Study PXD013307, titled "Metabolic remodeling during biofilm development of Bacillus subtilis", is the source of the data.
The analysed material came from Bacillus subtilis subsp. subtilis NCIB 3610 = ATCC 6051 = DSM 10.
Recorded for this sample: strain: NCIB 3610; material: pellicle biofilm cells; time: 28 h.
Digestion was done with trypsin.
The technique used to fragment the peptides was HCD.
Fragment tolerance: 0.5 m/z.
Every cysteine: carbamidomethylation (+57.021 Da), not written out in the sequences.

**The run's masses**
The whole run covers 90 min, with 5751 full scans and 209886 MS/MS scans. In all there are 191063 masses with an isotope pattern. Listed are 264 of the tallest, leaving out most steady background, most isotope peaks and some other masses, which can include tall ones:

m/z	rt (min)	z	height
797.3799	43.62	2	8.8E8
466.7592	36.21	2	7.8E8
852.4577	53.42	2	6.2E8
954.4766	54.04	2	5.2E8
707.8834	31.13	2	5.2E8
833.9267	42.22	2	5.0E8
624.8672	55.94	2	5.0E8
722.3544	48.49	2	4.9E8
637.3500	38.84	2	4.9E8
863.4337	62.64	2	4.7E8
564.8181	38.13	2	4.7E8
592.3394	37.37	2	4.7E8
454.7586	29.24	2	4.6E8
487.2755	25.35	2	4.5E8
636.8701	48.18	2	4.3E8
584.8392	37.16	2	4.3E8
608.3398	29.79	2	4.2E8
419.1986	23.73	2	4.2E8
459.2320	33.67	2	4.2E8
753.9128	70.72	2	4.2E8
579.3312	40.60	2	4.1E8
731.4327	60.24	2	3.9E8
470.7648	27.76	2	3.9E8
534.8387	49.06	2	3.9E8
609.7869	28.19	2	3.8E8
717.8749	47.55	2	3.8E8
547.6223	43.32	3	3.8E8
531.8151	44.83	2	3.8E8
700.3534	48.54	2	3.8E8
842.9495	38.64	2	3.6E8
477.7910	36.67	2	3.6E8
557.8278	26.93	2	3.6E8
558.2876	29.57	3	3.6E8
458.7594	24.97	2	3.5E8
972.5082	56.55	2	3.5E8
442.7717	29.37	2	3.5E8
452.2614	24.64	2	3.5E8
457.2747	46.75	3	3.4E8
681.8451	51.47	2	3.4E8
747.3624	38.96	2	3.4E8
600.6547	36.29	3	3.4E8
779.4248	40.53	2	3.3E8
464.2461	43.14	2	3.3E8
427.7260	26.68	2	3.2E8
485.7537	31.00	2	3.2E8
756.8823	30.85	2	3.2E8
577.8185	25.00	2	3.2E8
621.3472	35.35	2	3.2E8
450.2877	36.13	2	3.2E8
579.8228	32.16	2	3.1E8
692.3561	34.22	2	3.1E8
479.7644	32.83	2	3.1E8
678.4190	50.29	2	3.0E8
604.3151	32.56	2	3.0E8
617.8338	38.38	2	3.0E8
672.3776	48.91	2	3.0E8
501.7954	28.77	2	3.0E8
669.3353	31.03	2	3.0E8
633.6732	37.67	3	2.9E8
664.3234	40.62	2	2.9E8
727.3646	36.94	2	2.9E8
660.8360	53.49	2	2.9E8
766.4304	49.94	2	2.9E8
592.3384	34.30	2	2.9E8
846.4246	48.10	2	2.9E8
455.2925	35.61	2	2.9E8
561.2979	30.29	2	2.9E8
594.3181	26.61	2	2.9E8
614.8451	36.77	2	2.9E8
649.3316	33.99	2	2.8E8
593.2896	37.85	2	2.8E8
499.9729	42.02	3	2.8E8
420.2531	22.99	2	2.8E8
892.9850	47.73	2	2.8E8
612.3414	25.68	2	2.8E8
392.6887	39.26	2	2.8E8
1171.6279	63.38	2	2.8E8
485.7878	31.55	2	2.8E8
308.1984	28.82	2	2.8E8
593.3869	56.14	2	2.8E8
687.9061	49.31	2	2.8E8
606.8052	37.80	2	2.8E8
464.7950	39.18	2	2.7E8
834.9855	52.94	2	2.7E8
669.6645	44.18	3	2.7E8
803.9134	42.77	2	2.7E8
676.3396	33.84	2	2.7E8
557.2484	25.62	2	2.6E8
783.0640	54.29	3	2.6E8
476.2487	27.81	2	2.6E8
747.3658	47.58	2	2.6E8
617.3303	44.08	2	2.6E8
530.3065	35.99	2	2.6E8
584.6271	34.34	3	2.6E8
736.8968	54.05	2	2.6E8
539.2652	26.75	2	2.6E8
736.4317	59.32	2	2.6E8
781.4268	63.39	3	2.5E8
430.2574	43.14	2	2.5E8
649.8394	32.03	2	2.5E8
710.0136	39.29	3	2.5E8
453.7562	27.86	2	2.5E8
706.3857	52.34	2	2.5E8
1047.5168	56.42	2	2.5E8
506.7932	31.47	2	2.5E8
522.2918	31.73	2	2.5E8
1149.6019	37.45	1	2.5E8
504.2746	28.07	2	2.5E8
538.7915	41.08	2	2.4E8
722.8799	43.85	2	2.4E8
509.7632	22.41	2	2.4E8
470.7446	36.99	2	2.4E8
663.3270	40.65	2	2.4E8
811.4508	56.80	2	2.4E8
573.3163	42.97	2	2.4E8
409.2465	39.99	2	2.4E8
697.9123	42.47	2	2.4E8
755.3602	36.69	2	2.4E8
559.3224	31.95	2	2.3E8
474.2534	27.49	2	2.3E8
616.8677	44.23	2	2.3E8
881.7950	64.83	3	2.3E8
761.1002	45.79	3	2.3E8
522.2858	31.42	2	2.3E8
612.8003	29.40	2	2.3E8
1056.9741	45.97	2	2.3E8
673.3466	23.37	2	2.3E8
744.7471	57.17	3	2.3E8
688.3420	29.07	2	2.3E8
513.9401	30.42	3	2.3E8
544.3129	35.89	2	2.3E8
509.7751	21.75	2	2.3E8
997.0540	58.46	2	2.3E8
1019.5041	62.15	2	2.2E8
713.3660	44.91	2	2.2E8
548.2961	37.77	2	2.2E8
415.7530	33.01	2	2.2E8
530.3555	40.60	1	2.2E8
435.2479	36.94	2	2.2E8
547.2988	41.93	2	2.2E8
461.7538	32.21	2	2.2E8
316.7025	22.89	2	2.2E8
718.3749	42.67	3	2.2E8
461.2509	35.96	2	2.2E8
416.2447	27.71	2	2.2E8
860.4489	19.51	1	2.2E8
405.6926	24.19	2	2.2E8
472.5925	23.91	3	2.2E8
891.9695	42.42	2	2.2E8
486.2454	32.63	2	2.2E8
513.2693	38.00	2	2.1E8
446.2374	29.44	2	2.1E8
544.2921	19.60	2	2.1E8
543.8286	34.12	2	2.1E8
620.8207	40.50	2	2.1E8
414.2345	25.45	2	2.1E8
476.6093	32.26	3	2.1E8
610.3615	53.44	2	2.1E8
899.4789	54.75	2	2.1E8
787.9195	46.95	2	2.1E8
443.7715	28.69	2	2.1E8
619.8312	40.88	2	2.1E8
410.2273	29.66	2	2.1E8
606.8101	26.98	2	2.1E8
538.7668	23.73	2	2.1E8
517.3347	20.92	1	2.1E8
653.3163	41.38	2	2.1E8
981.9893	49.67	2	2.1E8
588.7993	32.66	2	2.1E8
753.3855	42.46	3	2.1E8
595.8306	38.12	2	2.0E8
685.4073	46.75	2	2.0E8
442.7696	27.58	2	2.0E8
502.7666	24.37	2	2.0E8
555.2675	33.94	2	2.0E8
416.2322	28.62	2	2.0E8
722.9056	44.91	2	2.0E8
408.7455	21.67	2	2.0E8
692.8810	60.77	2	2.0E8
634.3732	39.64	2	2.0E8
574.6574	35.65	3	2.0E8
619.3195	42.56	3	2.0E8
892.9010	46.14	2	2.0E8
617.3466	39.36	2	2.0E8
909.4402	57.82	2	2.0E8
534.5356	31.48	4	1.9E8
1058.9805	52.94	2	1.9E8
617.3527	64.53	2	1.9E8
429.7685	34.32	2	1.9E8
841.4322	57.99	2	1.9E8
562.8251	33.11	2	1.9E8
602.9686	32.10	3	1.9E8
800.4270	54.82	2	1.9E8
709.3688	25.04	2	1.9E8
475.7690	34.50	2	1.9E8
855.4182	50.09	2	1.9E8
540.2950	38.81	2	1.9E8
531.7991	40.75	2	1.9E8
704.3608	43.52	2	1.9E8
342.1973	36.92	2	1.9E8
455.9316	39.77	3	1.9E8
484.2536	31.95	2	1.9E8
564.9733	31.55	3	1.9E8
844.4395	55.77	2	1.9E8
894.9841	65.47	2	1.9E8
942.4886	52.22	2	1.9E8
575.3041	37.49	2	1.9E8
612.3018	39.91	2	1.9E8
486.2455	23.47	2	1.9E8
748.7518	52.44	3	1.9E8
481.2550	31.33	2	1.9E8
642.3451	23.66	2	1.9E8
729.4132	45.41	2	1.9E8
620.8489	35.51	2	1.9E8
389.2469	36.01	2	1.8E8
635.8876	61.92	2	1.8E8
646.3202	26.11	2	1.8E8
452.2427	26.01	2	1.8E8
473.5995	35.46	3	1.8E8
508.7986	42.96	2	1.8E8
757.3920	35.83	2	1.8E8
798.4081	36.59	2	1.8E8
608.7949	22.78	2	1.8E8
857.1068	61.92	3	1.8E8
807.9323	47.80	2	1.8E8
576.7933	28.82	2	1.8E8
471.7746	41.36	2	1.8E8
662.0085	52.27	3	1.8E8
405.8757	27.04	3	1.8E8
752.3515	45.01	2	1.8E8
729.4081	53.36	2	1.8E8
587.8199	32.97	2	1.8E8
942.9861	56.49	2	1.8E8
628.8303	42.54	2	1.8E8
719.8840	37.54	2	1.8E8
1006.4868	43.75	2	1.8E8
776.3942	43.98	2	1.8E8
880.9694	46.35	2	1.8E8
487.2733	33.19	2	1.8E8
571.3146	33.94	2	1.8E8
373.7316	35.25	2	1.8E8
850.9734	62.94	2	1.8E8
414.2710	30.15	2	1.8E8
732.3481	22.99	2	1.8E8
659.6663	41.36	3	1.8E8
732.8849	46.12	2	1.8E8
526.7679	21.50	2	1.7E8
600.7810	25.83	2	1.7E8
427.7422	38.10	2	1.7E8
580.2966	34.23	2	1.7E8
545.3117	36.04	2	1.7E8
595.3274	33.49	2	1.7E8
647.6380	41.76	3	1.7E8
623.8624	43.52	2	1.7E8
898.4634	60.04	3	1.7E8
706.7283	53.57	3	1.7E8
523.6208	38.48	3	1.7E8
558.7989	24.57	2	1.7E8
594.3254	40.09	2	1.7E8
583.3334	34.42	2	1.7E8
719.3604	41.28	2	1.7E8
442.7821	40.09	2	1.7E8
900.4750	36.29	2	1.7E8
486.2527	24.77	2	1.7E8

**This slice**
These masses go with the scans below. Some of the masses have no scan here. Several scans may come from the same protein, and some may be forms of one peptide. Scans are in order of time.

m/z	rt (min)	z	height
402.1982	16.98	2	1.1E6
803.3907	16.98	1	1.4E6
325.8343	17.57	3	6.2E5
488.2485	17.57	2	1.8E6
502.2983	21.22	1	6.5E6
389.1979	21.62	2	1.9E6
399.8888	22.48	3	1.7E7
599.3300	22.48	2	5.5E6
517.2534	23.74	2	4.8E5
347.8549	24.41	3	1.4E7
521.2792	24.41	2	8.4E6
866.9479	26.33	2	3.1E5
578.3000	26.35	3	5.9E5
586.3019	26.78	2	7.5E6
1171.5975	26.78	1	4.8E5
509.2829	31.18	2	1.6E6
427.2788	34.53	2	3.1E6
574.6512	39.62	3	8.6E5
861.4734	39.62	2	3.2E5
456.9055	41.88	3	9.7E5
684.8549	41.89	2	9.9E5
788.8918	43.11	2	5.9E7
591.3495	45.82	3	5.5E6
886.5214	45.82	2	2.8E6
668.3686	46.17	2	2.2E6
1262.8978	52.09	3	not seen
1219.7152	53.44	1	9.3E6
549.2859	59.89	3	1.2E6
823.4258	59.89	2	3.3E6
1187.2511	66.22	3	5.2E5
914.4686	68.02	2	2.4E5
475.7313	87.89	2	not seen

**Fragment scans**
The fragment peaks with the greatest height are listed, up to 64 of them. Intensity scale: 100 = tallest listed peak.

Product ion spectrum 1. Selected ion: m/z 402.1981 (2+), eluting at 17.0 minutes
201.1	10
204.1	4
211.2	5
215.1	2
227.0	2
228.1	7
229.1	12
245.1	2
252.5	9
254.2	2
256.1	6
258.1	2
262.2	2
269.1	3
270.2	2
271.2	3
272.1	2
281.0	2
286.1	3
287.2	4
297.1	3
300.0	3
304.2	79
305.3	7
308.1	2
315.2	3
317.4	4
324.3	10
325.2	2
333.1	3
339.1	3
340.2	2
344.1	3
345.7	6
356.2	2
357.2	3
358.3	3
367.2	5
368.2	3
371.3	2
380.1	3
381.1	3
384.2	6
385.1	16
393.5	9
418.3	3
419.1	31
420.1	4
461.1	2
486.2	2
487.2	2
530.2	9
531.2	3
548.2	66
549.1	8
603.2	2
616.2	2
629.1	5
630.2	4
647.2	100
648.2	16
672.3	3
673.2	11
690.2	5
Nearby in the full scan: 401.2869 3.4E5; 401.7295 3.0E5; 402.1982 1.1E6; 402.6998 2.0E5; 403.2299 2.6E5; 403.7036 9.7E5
Top candidate: GVVEDER, 99%
From: Penicillin-binding protein 3 (pbpC, P42971)
Fragment ions: 304.2 [y2], 419.1 [y3], 548.2 [y4], 647.2 [y5], 324.3 [y5 2+], 256.1 [b3], 385.1 [b4], 286.1 [y2-H2O], 530.2 [y4-H2O], 367.2 [b4-H2O], 228.1 [a3], 420.1 [y3 isotope], 549.1 [y4 isotope], 648.2 [y5 isotope]

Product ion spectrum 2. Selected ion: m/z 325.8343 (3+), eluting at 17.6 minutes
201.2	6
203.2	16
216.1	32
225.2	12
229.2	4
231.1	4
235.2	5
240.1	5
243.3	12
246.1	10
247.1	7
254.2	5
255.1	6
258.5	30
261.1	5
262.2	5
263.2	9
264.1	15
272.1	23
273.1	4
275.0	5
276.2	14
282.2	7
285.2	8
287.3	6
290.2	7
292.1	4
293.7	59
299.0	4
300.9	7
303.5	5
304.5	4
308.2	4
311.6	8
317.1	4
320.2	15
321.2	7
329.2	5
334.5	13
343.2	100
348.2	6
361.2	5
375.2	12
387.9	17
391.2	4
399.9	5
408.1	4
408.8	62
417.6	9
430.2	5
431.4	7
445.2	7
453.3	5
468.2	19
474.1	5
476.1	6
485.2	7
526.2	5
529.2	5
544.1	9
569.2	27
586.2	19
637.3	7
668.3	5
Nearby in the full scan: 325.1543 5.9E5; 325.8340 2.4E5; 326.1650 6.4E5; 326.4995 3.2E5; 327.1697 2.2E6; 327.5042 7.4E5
Top candidate: GGSHYVVEK, 90%
From: Penicillin-binding protein 3 (pbpC, P42971)
Fragment ions: 276.2 [y2], 375.2 [y3], 387.9 [y6 2+], 320.2 [p-H2O 3+]

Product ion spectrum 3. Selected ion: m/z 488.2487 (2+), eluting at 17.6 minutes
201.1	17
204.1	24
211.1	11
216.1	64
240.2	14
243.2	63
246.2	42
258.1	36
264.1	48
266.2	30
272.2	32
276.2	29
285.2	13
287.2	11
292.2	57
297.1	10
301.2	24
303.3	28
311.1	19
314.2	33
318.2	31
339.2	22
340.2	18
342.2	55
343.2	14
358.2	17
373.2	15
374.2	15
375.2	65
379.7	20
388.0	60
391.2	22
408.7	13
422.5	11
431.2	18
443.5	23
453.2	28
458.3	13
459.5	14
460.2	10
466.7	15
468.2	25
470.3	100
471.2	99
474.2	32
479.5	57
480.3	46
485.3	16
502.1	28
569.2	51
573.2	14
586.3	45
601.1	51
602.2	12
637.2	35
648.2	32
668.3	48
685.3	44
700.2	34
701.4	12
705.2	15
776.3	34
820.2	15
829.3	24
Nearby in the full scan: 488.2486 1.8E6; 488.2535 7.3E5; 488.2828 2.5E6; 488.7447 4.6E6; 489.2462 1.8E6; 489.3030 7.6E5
Top candidate: GGSHYVVEK, 99%
From: Penicillin-binding protein 3 (pbpC, P42971)
Fragment ions: 276.2 [y2], 375.2 [y3], 474.2 [y4], 637.2 [y5], 431.2 [y7 2+], 339.2 [b4], 502.1 [b5], 601.1 [b6], 700.2 [b7], 829.3 [b8], 358.2 [y3-NH3], 479.5 [p-H2O 2+], 602.2 [b6 isotope], 701.4 [b7 isotope]

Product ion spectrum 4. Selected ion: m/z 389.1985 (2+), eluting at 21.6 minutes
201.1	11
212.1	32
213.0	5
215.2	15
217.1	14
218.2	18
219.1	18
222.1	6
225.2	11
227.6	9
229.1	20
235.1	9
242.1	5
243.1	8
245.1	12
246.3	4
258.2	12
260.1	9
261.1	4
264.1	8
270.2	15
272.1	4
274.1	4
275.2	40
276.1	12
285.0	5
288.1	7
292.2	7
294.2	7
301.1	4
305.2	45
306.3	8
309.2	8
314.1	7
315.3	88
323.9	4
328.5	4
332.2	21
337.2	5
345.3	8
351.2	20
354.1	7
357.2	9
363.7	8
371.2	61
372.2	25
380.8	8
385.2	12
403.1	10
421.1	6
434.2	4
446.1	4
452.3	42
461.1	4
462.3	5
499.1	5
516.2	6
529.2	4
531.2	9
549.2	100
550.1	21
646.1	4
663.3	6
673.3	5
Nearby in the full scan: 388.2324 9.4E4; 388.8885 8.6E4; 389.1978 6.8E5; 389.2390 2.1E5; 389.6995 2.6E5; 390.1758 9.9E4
Top candidate: NNPFSAK, 90%
From: Penicillin-binding protein 3 (pbpC, P42971)
Fragment ions: 218.2 [y2], 305.2 [y3], 452.3 [y4], 549.2 [y5], 275.2 [y5 2+], 663.3 [y6], 229.1 [b2], 434.2 [y4-H2O], 212.1 [b2-NH3], 309.2 [b3-NH3], 201.1 [a2 or y2-NH3], 550.1 [y5 isotope]

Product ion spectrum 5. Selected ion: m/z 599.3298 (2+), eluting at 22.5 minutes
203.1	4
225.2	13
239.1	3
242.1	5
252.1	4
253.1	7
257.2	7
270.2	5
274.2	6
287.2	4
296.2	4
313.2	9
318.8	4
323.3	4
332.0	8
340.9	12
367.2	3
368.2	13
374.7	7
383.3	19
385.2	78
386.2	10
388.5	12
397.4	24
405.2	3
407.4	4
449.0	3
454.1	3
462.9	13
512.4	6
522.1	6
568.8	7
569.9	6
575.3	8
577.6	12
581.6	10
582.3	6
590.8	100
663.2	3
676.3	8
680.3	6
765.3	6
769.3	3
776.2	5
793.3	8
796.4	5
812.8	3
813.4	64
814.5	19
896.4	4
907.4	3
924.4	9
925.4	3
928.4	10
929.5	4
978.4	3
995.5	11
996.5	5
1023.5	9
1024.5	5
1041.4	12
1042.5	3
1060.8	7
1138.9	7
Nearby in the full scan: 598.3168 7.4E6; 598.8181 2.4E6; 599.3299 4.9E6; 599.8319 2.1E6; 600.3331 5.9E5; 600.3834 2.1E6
Top candidate: RIDHTGIMVR, 99%
From: Uncharacterized protein YwbC (ywbC, P39586)
Fragment ions: 274.2 [y2], 405.2 [y3], 575.3 [y5], 676.3 [y6], 813.4 [y7], 407.4 [y7 2+], 928.4 [y8], 1041.4 [y9], 270.2 [b2], 385.2 [b3], 522.1 [b4], 680.3 [b6], 340.9 [b6 2+], 793.3 [b7], 397.4 [b7 2+], 924.4 [b8], 462.9 [b8 2+], 1023.5 [b9], 257.2 [y2-NH3], 796.4 [y7-NH3], 252.1 [b2-H2O], 253.1 [b2-NH3], 367.2 [b3-H2O], 368.2 [b3-NH3], 907.4 [b8-NH3], 242.1 [a2], 896.4 [a8], 995.5 [a9], 386.2 [b3 isotope], 814.5 [y7 isotope], 925.4 [b8 isotope], 929.5 [y8 isotope], 1042.5 [y9 isotope]

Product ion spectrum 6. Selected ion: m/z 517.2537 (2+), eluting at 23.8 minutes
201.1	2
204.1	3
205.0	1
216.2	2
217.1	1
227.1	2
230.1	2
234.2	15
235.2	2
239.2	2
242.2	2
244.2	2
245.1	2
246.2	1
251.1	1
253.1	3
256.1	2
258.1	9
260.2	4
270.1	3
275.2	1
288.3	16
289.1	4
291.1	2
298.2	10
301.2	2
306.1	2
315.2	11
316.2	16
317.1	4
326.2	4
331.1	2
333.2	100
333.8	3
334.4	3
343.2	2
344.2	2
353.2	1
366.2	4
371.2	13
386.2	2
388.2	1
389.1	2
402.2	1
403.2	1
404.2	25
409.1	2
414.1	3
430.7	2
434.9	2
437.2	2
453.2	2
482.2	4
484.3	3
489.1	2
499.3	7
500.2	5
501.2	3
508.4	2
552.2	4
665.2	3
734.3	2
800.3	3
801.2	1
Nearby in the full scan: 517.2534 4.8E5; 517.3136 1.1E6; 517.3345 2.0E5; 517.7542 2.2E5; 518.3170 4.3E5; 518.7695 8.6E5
Top candidate: none found

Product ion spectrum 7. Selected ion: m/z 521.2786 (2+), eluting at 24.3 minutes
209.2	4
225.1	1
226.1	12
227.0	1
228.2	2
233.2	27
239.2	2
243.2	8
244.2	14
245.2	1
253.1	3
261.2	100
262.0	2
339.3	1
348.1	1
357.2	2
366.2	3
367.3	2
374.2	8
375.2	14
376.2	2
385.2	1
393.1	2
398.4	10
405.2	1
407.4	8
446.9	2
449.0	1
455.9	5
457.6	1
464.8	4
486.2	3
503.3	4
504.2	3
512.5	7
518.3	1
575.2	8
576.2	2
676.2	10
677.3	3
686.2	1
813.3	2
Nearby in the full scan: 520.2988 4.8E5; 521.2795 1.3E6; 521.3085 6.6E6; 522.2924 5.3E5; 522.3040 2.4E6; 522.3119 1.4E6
Compared with scan 5, this peptide measures about 156.10 Da lighter. The peaks in common include scan 5's y5, y6 and y7 2+. Shifted by that mass: scan 5's b4 to 366.2 (b3 here).
Top candidate: IDHTGIMVR, 99%
From: Uncharacterized protein YwbC (ywbC, P39586)
Fragment ions: 575.2 [y5], 676.2 [y6], 407.4 [y7 2+], 464.8 [y8 2+], 366.2 [b3], 398.4 [y7-H2O 2+], 512.5 [p-H2O 2+], 576.2 [y5 isotope], 677.3 [y6 isotope]

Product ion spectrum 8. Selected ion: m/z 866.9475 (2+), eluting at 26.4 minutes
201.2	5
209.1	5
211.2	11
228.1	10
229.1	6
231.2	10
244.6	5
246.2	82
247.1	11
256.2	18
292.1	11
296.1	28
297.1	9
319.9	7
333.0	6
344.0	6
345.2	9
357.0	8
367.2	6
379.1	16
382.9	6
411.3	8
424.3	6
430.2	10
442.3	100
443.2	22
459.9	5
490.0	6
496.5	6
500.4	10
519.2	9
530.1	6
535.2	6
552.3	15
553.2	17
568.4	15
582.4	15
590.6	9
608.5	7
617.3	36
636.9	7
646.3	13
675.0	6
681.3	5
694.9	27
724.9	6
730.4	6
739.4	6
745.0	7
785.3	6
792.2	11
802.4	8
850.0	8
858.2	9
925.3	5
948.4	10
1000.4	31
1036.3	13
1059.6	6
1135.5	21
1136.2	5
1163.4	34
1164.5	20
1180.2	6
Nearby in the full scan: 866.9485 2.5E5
Top candidate: GVVEDERGSAYQPVVK, 99%
From: Penicillin-binding protein 3 (pbpC, P42971)
Fragment ions: 246.2 [y2], 345.2 [y3], 442.3 [y4], 948.4 [y9], 617.3 [y11 2+], 675.0 [y12 2+], 739.4 [y13 2+], 256.2 [b3], 785.3 [b7], 1000.4 [b10], 1163.4 [b11], 582.4 [b11 2+], 646.3 [b12 2+], 694.9 [b13 2+], 424.3 [y4-H2O], 552.3 [y5-H2O], 367.2 [b4-H2O], 1135.5 [a11], 228.1 [a3 or y2-H2O], 858.2 [p-H2O 2+], 443.2 [y4 isotope], 1164.5 [b11 isotope]

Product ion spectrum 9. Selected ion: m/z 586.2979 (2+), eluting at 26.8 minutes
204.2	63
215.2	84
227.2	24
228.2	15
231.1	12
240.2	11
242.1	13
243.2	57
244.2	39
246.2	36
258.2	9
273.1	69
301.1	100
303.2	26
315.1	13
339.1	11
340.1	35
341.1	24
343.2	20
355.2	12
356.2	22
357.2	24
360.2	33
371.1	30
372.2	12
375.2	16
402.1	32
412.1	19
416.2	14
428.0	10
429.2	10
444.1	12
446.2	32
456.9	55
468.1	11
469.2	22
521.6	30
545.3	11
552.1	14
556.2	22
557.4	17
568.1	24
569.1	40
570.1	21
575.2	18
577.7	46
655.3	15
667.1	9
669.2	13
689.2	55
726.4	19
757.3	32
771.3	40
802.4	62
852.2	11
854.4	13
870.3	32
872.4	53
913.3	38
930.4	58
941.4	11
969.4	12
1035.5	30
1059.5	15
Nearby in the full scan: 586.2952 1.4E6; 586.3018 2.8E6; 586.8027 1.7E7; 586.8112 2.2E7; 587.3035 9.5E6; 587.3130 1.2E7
Top candidate: DDSGAAVALQPK, 90%
From: Penicillin-binding protein 3 (pbpC, P42971)
Fragment ions: 556.2 [y5], 655.3 [y6], 726.4 [y7], 854.4 [y9], 941.4 [y10], 231.1 [b2], 375.2 [b4], 446.2 [b5], 227.2 [y2-NH3], 355.2 [y3-NH3], 357.2 [b4-H2O], 669.2 [b8-H2O], 428.0 [b5-H2O or y9 2+], 577.7 [p-H2O 2+]

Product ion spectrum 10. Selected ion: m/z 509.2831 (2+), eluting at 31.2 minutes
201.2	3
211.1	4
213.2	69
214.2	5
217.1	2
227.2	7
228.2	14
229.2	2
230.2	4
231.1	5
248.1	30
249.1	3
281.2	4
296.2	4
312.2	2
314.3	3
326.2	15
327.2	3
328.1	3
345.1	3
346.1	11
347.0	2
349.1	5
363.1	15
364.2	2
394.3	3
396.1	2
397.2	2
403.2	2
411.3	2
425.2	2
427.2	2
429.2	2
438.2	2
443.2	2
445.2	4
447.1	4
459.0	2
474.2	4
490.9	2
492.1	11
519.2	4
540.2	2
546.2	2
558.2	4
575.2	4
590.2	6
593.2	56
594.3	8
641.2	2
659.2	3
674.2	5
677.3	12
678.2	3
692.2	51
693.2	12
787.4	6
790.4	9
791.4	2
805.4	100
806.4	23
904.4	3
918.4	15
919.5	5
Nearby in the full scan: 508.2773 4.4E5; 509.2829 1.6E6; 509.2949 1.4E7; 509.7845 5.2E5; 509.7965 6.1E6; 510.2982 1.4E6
Top candidate: unassigned

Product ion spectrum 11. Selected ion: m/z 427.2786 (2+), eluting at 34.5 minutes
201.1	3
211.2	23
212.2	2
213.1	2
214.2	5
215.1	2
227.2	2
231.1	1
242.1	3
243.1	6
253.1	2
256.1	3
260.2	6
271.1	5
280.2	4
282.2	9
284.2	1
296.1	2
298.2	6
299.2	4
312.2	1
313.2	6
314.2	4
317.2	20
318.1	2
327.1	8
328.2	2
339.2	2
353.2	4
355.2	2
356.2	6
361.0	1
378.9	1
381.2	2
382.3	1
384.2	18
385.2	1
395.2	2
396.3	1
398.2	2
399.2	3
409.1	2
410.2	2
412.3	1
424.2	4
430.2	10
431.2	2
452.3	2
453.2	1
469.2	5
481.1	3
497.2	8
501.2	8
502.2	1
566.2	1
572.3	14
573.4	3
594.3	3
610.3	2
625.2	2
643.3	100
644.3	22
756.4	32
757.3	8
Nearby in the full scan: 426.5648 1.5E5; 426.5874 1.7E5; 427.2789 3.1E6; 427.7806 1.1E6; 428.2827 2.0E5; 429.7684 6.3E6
Top candidate: PIAAAIGIK, 99%
From: Penicillin-binding protein 3 (pbpC, P42971)
Fragment ions: 260.2 [y2], 317.2 [y3], 430.2 [y4], 501.2 [y5], 572.3 [y6], 643.3 [y7], 756.4 [y8], 211.2 [b2], 282.2 [b3], 353.2 [b4], 424.2 [b5], 594.3 [b7], 243.1 [y2-NH3], 431.2 [y4 isotope], 502.2 [y5 isotope], 573.4 [y6 isotope], 644.3 [y7 isotope], 757.3 [y8 isotope]

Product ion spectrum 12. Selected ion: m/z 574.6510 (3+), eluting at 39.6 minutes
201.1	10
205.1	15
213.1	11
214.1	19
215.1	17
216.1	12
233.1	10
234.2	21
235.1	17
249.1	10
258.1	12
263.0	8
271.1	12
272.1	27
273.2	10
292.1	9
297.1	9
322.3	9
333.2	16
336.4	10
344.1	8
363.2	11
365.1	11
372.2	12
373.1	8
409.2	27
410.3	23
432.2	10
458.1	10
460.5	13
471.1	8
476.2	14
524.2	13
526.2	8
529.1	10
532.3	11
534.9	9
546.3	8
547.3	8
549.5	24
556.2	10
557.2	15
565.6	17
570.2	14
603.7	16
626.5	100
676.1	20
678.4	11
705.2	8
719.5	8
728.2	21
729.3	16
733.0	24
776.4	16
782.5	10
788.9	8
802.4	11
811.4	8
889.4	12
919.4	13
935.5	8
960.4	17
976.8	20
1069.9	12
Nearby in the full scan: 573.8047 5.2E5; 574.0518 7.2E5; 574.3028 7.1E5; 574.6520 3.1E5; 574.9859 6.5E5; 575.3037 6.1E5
Top candidate: TGVNVPGHAIACIVVSK, 99%
From: Proton/glutamate-aspartate symporter (gltP, P39817)
Fragment ions: 234.2 [y2], 333.2 [y3], 432.2 [y4], 705.2 [y6], 776.4 [y7], 889.4 [y8], 960.4 [y9], 549.5 [y10 2+], 626.5 [y12 2+], 676.1 [y13 2+], 733.0 [y14 2+], 782.5 [y15 2+], 258.1 [b3], 372.2 [b4], 471.1 [b5]

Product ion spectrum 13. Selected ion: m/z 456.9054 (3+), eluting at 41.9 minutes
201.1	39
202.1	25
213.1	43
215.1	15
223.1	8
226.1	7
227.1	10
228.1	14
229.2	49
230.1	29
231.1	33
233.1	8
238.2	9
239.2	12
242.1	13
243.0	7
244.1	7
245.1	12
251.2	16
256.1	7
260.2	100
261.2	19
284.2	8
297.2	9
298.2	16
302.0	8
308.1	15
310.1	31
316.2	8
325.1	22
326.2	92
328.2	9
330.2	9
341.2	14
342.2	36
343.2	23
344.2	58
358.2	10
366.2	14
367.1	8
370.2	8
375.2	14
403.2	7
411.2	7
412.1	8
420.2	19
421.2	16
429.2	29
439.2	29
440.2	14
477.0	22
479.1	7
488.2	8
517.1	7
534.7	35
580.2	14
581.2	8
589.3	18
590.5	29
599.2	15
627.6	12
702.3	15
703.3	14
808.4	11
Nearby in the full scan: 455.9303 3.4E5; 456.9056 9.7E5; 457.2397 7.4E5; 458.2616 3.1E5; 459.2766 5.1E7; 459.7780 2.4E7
Top candidate: DGEDLHLTIDIK, 99%
From: Penicillin-binding protein 3 (pbpC, P42971)
Fragment ions: 260.2 [y2], 375.2 [y3], 488.2 [y4], 589.3 [y5], 702.3 [y6], 420.2 [y7 2+], 477.0 [y8 2+], 534.7 [y9 2+], 627.6 [y11 2+], 302.0 [b3], 358.2 [y3-NH3], 411.2 [y7-H2O 2+], 284.2 [b3-H2O]

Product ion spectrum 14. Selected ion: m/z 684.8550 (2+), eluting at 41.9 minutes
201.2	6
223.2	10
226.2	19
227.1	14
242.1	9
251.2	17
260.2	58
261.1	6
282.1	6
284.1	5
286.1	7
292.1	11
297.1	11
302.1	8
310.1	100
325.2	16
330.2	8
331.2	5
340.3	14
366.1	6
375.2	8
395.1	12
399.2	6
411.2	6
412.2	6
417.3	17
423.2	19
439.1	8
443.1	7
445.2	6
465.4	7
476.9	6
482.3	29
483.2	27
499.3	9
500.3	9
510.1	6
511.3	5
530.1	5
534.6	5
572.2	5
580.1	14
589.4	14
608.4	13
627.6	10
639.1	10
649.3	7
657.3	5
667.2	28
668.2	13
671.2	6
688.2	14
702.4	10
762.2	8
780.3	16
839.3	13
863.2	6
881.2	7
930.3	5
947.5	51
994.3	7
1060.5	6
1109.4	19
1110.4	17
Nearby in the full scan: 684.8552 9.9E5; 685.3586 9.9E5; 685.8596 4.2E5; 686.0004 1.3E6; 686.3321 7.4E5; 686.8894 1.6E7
The same neutral mass as scan 13, in a different charge state and at about the same time. The peaks in common include scan 13's b3, y2, y3, y5, y6, y8 2+ and y11 2+.
Top candidate: DGEDLHLTIDIK, 99%
From: Penicillin-binding protein 3 (pbpC, P42971)
Fragment ions: 260.2 [y2], 375.2 [y3], 589.4 [y5], 702.4 [y6], 839.3 [y7], 476.9 [y8 2+], 627.6 [y11 2+], 302.1 [b3], 530.1 [b5], 667.2 [b6], 780.3 [b7], 881.2 [b8], 994.3 [b9], 1109.4 [b10], 242.1 [y2-H2O], 572.2 [y5-NH3], 284.1 [b3-H2O], 399.2 [b4-H2O], 649.3 [b6-H2O], 762.2 [b7-H2O], 668.2 [b6 isotope], 1110.4 [b10 isotope]

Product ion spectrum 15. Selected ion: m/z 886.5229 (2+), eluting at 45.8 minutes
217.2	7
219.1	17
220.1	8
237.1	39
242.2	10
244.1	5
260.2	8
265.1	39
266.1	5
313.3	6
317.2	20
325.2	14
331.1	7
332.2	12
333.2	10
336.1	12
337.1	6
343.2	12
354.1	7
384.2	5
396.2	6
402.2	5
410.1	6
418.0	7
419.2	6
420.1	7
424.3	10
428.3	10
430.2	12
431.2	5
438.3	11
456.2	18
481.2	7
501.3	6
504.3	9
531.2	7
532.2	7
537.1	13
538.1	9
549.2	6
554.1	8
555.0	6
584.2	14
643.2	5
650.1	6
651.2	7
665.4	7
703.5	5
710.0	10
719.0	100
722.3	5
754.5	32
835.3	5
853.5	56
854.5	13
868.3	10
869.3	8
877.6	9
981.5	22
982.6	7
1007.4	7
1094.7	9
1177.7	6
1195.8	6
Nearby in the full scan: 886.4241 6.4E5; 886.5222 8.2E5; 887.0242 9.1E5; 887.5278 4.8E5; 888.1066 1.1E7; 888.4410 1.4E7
Against scan 11, the neutral mass is about 918.49 Da heavier. Recurring here: scan 11's y2, y3, y4, y5 and y7.
Top candidate: TYAPGSTIKPIAAAIGIK, 99%
From: Penicillin-binding protein 3 (pbpC, P42971)
Fragment ions: 260.2 [y2], 317.2 [y3], 430.2 [y4], 501.3 [y5], 643.2 [y7], 853.5 [y9], 981.5 [y10], 1094.7 [y11], 1195.8 [y12], 719.0 [y15 2+], 754.5 [y16 2+], 265.1 [b2], 336.1 [b3], 242.2 [y2-H2O], 1177.7 [y12-H2O], 710.0 [y15-H2O 2+], 237.1 [a2], 549.2 [a6], 877.6 [p-H2O 2+], 854.5 [y9 isotope], 982.6 [y10 isotope]

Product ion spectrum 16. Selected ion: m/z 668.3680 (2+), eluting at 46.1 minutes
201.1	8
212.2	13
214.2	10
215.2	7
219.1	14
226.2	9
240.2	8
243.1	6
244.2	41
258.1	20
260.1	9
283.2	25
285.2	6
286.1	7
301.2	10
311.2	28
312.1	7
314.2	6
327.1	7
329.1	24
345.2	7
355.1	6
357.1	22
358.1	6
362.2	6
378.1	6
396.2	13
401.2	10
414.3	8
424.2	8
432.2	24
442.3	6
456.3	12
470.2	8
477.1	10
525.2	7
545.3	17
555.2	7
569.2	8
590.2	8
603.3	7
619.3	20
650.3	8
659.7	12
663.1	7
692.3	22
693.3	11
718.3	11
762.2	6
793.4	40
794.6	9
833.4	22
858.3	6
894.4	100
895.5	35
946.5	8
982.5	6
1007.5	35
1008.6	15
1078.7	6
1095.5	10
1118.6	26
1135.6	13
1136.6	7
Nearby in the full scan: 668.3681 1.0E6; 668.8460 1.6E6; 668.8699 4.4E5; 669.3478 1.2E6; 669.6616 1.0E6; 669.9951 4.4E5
Top candidate: EAGAITTFIGTVR, 99%
From: Molybdopterin synthase catalytic subunit (moaE, O31705)
Fragment ions: 432.2 [y4], 545.3 [y5], 692.3 [y6], 793.4 [y7], 894.4 [y8], 1007.5 [y9], 1078.7 [y10], 1135.6 [y11], 201.1 [b2], 258.1 [b3], 329.1 [b4], 442.3 [b5], 357.1 [y3-H2O], 1118.6 [y11-NH3], 240.2 [b3-H2O], 311.2 [b4-H2O], 424.2 [b5-H2O], 525.2 [b6-H2O], 693.3 [y6 isotope], 895.5 [y8 isotope], 1008.6 [y9 isotope], 1136.6 [y11 isotope]

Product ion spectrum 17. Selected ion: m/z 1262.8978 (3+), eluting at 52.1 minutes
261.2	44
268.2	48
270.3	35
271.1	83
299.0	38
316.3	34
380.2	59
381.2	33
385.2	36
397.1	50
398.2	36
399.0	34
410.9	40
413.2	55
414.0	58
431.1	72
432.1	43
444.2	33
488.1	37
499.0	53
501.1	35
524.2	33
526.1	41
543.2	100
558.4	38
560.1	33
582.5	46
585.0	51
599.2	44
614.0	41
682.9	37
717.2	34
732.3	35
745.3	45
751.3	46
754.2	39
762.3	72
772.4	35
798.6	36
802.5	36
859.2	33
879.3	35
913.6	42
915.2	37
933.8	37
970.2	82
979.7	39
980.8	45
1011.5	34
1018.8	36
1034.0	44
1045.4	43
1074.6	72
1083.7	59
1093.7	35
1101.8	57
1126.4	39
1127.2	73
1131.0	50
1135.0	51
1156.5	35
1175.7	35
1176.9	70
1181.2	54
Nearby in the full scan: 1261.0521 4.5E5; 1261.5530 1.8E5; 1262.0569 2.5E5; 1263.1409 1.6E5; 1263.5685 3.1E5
Top candidate: EIWEDGEQWIGDQLETTAYPNGKPDLSEGEQHD, 90%
From: Molybdopterin synthase catalytic subunit (moaE, O31705)
Fragment ions: 271.1 [y2], 1126.4 [y10], 879.3 [y16 2+], 859.2 [b7]

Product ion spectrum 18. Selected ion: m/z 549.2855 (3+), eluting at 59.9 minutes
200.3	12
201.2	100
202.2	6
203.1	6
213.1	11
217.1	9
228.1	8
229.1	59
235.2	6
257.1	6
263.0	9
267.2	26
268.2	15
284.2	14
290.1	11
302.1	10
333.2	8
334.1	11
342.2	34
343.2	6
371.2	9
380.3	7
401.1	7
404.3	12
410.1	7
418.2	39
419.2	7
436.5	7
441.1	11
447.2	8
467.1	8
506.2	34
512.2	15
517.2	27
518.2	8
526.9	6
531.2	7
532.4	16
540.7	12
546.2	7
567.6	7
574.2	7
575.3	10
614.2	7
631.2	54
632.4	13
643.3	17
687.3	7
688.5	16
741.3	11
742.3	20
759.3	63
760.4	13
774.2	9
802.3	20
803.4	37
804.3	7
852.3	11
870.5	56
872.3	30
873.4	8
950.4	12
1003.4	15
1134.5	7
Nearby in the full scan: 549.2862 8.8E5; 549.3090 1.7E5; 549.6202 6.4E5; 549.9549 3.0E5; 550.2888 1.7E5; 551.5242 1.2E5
Top candidate: DLLVAMMIQNVQDR, 99%
From: Penicillin-binding protein 3 (pbpC, P42971)
Fragment ions: 290.1 [y2], 418.2 [y3], 517.2 [y4], 631.2 [y5], 759.3 [y6], 380.3 [y6 2+], 872.3 [y7], 1003.4 [y8], 1134.5 [y9], 567.6 [y9 2+], 229.1 [b2], 342.2 [b3], 441.1 [b4], 512.2 [b5], 643.3 [b6], 774.2 [b7], 401.1 [y3-NH3], 614.2 [y5-NH3], 741.3 [y6-H2O], 742.3 [y6-NH3], 201.2 [a2], 419.2 [y3 isotope], 518.2 [y4 isotope], 760.4 [y6 isotope], 873.4 [y7 isotope]

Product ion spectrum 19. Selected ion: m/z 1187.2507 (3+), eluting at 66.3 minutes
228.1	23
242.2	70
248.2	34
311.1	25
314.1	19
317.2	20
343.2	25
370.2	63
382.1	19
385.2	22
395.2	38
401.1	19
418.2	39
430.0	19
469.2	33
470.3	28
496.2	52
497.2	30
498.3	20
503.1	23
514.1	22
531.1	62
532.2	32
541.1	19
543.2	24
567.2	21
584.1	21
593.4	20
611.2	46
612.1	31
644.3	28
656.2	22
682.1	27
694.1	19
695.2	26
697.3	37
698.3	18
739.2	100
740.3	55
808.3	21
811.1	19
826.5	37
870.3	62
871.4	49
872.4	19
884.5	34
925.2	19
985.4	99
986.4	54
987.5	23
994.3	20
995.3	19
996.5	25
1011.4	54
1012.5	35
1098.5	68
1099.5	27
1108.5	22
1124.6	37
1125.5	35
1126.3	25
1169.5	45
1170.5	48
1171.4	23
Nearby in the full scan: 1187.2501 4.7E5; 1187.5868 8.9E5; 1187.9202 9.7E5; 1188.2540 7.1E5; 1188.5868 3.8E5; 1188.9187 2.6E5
Top candidate: LQQVDLENALITSDNIYFAQNALDMGADTFTK, 99%
From: Penicillin-binding protein 3 (pbpC, P42971)
Fragment ions: 248.2 [y2], 395.2 [y3], 496.2 [y4], 611.2 [y5], 682.1 [y6], 739.2 [y7], 870.3 [y8], 985.4 [y9], 1098.5 [y10], 1169.5 [y11], 242.2 [b2], 370.2 [b3], 469.2 [b4], 584.1 [b5], 697.3 [b6], 826.5 [b7], 1011.4 [b9], 1124.6 [b10], 884.5 [b16 2+], 567.2 [b5-NH3], 808.3 [b7-H2O], 698.3 [b6 isotope], 740.3 [y7 isotope], 986.4 [y9 isotope], 1012.5 [b9 isotope], 1099.5 [y10 isotope]

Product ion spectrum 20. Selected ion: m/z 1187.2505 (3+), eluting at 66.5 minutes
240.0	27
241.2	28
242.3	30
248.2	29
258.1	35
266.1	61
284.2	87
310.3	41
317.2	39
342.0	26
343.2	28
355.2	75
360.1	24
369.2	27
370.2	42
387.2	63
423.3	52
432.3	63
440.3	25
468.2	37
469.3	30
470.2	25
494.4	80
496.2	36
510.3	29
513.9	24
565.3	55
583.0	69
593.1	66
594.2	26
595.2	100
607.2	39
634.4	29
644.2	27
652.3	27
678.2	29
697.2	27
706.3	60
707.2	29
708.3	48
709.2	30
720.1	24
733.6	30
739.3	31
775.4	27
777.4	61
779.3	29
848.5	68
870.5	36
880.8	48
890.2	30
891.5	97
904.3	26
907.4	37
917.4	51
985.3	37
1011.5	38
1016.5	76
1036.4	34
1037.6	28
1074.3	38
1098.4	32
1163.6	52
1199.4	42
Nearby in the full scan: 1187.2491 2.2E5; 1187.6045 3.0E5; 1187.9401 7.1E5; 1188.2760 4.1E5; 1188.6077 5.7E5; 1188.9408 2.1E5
Same precursor as scan 19 and at about the same time. Recurring here: scan 19's b6, b9, y2, y4, y7, y8, y9 and y10.
Top candidate: LQQVDLENALITSDNIYFAQNALDMGADTFTK, 90%
From: Penicillin-binding protein 3 (pbpC, P42971)
Fragment ions: 248.2 [y2], 496.2 [y4], 739.3 [y7], 870.5 [y8], 985.3 [y9], 1098.4 [y10], 242.3 [b2], 370.2 [b3], 697.2 [b6], 1011.5 [b9], 342.0 [y6 2+ or a3]

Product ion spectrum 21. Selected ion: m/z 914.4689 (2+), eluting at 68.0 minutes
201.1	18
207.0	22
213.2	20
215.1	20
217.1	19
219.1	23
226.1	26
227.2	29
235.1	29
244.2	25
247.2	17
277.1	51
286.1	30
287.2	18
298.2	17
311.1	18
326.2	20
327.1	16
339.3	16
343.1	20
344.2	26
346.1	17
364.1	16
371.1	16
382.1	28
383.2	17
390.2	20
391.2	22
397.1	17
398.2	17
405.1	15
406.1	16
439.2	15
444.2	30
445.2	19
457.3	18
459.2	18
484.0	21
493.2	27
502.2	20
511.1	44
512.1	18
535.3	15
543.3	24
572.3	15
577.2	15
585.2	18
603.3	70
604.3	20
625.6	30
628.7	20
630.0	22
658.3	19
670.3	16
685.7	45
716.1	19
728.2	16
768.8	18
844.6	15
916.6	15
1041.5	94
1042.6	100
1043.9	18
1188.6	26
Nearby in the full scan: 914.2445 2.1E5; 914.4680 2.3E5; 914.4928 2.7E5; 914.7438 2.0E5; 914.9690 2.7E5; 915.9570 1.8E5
Top candidate: SFFELYPDILPDMIK, 99%
From: Uncharacterized protein YxiJ (yxiJ, P42320)
Fragment ions: 391.2 [y3], 603.3 [y5], 1041.5 [y9], 235.1 [b2], 382.1 [b3], 511.1 [b4], 585.2 [y5-H2O], 217.1 [b2-H2O], 364.1 [b3-H2O], 493.2 [b4-H2O], 207.0 [a2], 512.1 [b4 isotope], 604.3 [y5 isotope]

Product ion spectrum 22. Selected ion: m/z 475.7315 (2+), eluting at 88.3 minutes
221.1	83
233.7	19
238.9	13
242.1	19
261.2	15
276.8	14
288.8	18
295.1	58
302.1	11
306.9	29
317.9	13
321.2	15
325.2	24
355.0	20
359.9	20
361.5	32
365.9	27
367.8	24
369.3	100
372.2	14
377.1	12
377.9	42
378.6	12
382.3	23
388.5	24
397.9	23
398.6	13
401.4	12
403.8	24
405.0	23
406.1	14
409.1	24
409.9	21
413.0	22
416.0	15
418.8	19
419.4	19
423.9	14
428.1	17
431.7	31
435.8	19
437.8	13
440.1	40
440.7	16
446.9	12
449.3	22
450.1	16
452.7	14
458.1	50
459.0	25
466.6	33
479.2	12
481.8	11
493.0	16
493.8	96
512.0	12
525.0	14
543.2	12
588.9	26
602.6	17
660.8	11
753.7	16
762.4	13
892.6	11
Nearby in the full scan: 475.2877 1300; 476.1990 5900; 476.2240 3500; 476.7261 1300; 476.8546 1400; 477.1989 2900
Top candidate: unidentified

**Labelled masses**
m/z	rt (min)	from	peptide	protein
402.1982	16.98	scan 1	GVVEDER	pbpC
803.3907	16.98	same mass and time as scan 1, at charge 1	GVVEDER	pbpC
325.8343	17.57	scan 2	GGSHYVVEK	pbpC
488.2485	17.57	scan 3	GGSHYVVEK	pbpC
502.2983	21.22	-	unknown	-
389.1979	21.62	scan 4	NNPFSAK	pbpC
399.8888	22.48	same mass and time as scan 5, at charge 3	RIDHTGIMVR	ywbC
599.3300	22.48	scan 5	RIDHTGIMVR	ywbC
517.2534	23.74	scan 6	unknown	-
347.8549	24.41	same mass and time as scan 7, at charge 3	IDHTGIMVR	ywbC
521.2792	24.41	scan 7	IDHTGIMVR	ywbC
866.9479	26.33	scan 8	GVVEDERGSAYQPVVK	pbpC
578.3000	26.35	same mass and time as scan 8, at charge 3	GVVEDERGSAYQPVVK	pbpC
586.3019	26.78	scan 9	DDSGAAVALQPK	pbpC
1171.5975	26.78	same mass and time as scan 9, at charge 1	DDSGAAVALQPK	pbpC
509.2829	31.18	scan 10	unknown	-
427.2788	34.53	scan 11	PIAAAIGIK	pbpC
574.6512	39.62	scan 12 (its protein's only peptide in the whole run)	TGVNVPGHAIACIVVSK	gltP (rests on one peptide)
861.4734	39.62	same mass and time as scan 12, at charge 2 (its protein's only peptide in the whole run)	TGVNVPGHAIACIVVSK	gltP (rests on one peptide)
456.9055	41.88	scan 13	DGEDLHLTIDIK	pbpC
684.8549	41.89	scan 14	DGEDLHLTIDIK	pbpC
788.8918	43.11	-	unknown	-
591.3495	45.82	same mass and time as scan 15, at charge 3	TYAPGSTIKPIAAAIGIK	pbpC
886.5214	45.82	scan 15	TYAPGSTIKPIAAAIGIK	pbpC
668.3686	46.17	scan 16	EAGAITTFIGTVR	moaE
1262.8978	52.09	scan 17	EIWEDGEQWIGDQLETTAYPNGKPDLSEGEQHD	moaE
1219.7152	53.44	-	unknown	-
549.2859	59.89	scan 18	DLLVAMMIQNVQDR	pbpC
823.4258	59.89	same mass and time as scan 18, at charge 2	DLLVAMMIQNVQDR	pbpC
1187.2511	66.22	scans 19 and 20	LQQVDLENALITSDNIYFAQNALDMGADTFTK	pbpC
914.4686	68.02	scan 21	SFFELYPDILPDMIK	yxiJ
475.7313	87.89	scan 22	unknown	-

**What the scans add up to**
- Scans 1, 2, 3, 4, 8, 9, 11, 13, 14, 15, 18, 19 and 20: 10 peptides of Penicillin-binding protein 3 (pbpC, P42971). These scans cover residues 327-338, 349-360, 395-401, 405-422, 457-488, 586-601 and 638-660 of its 668 residues.
- Scans 5 and 7: 2 peptides of Uncharacterized protein YwbC (ywbC, P39586). These scans cover residues 4-13 of its 126 residues.
- Scans 16 and 17: 2 peptides of Molybdopterin synthase catalytic subunit (moaE, O31705). These scans cover residues 24-36 and 125-157 of its 157 residues.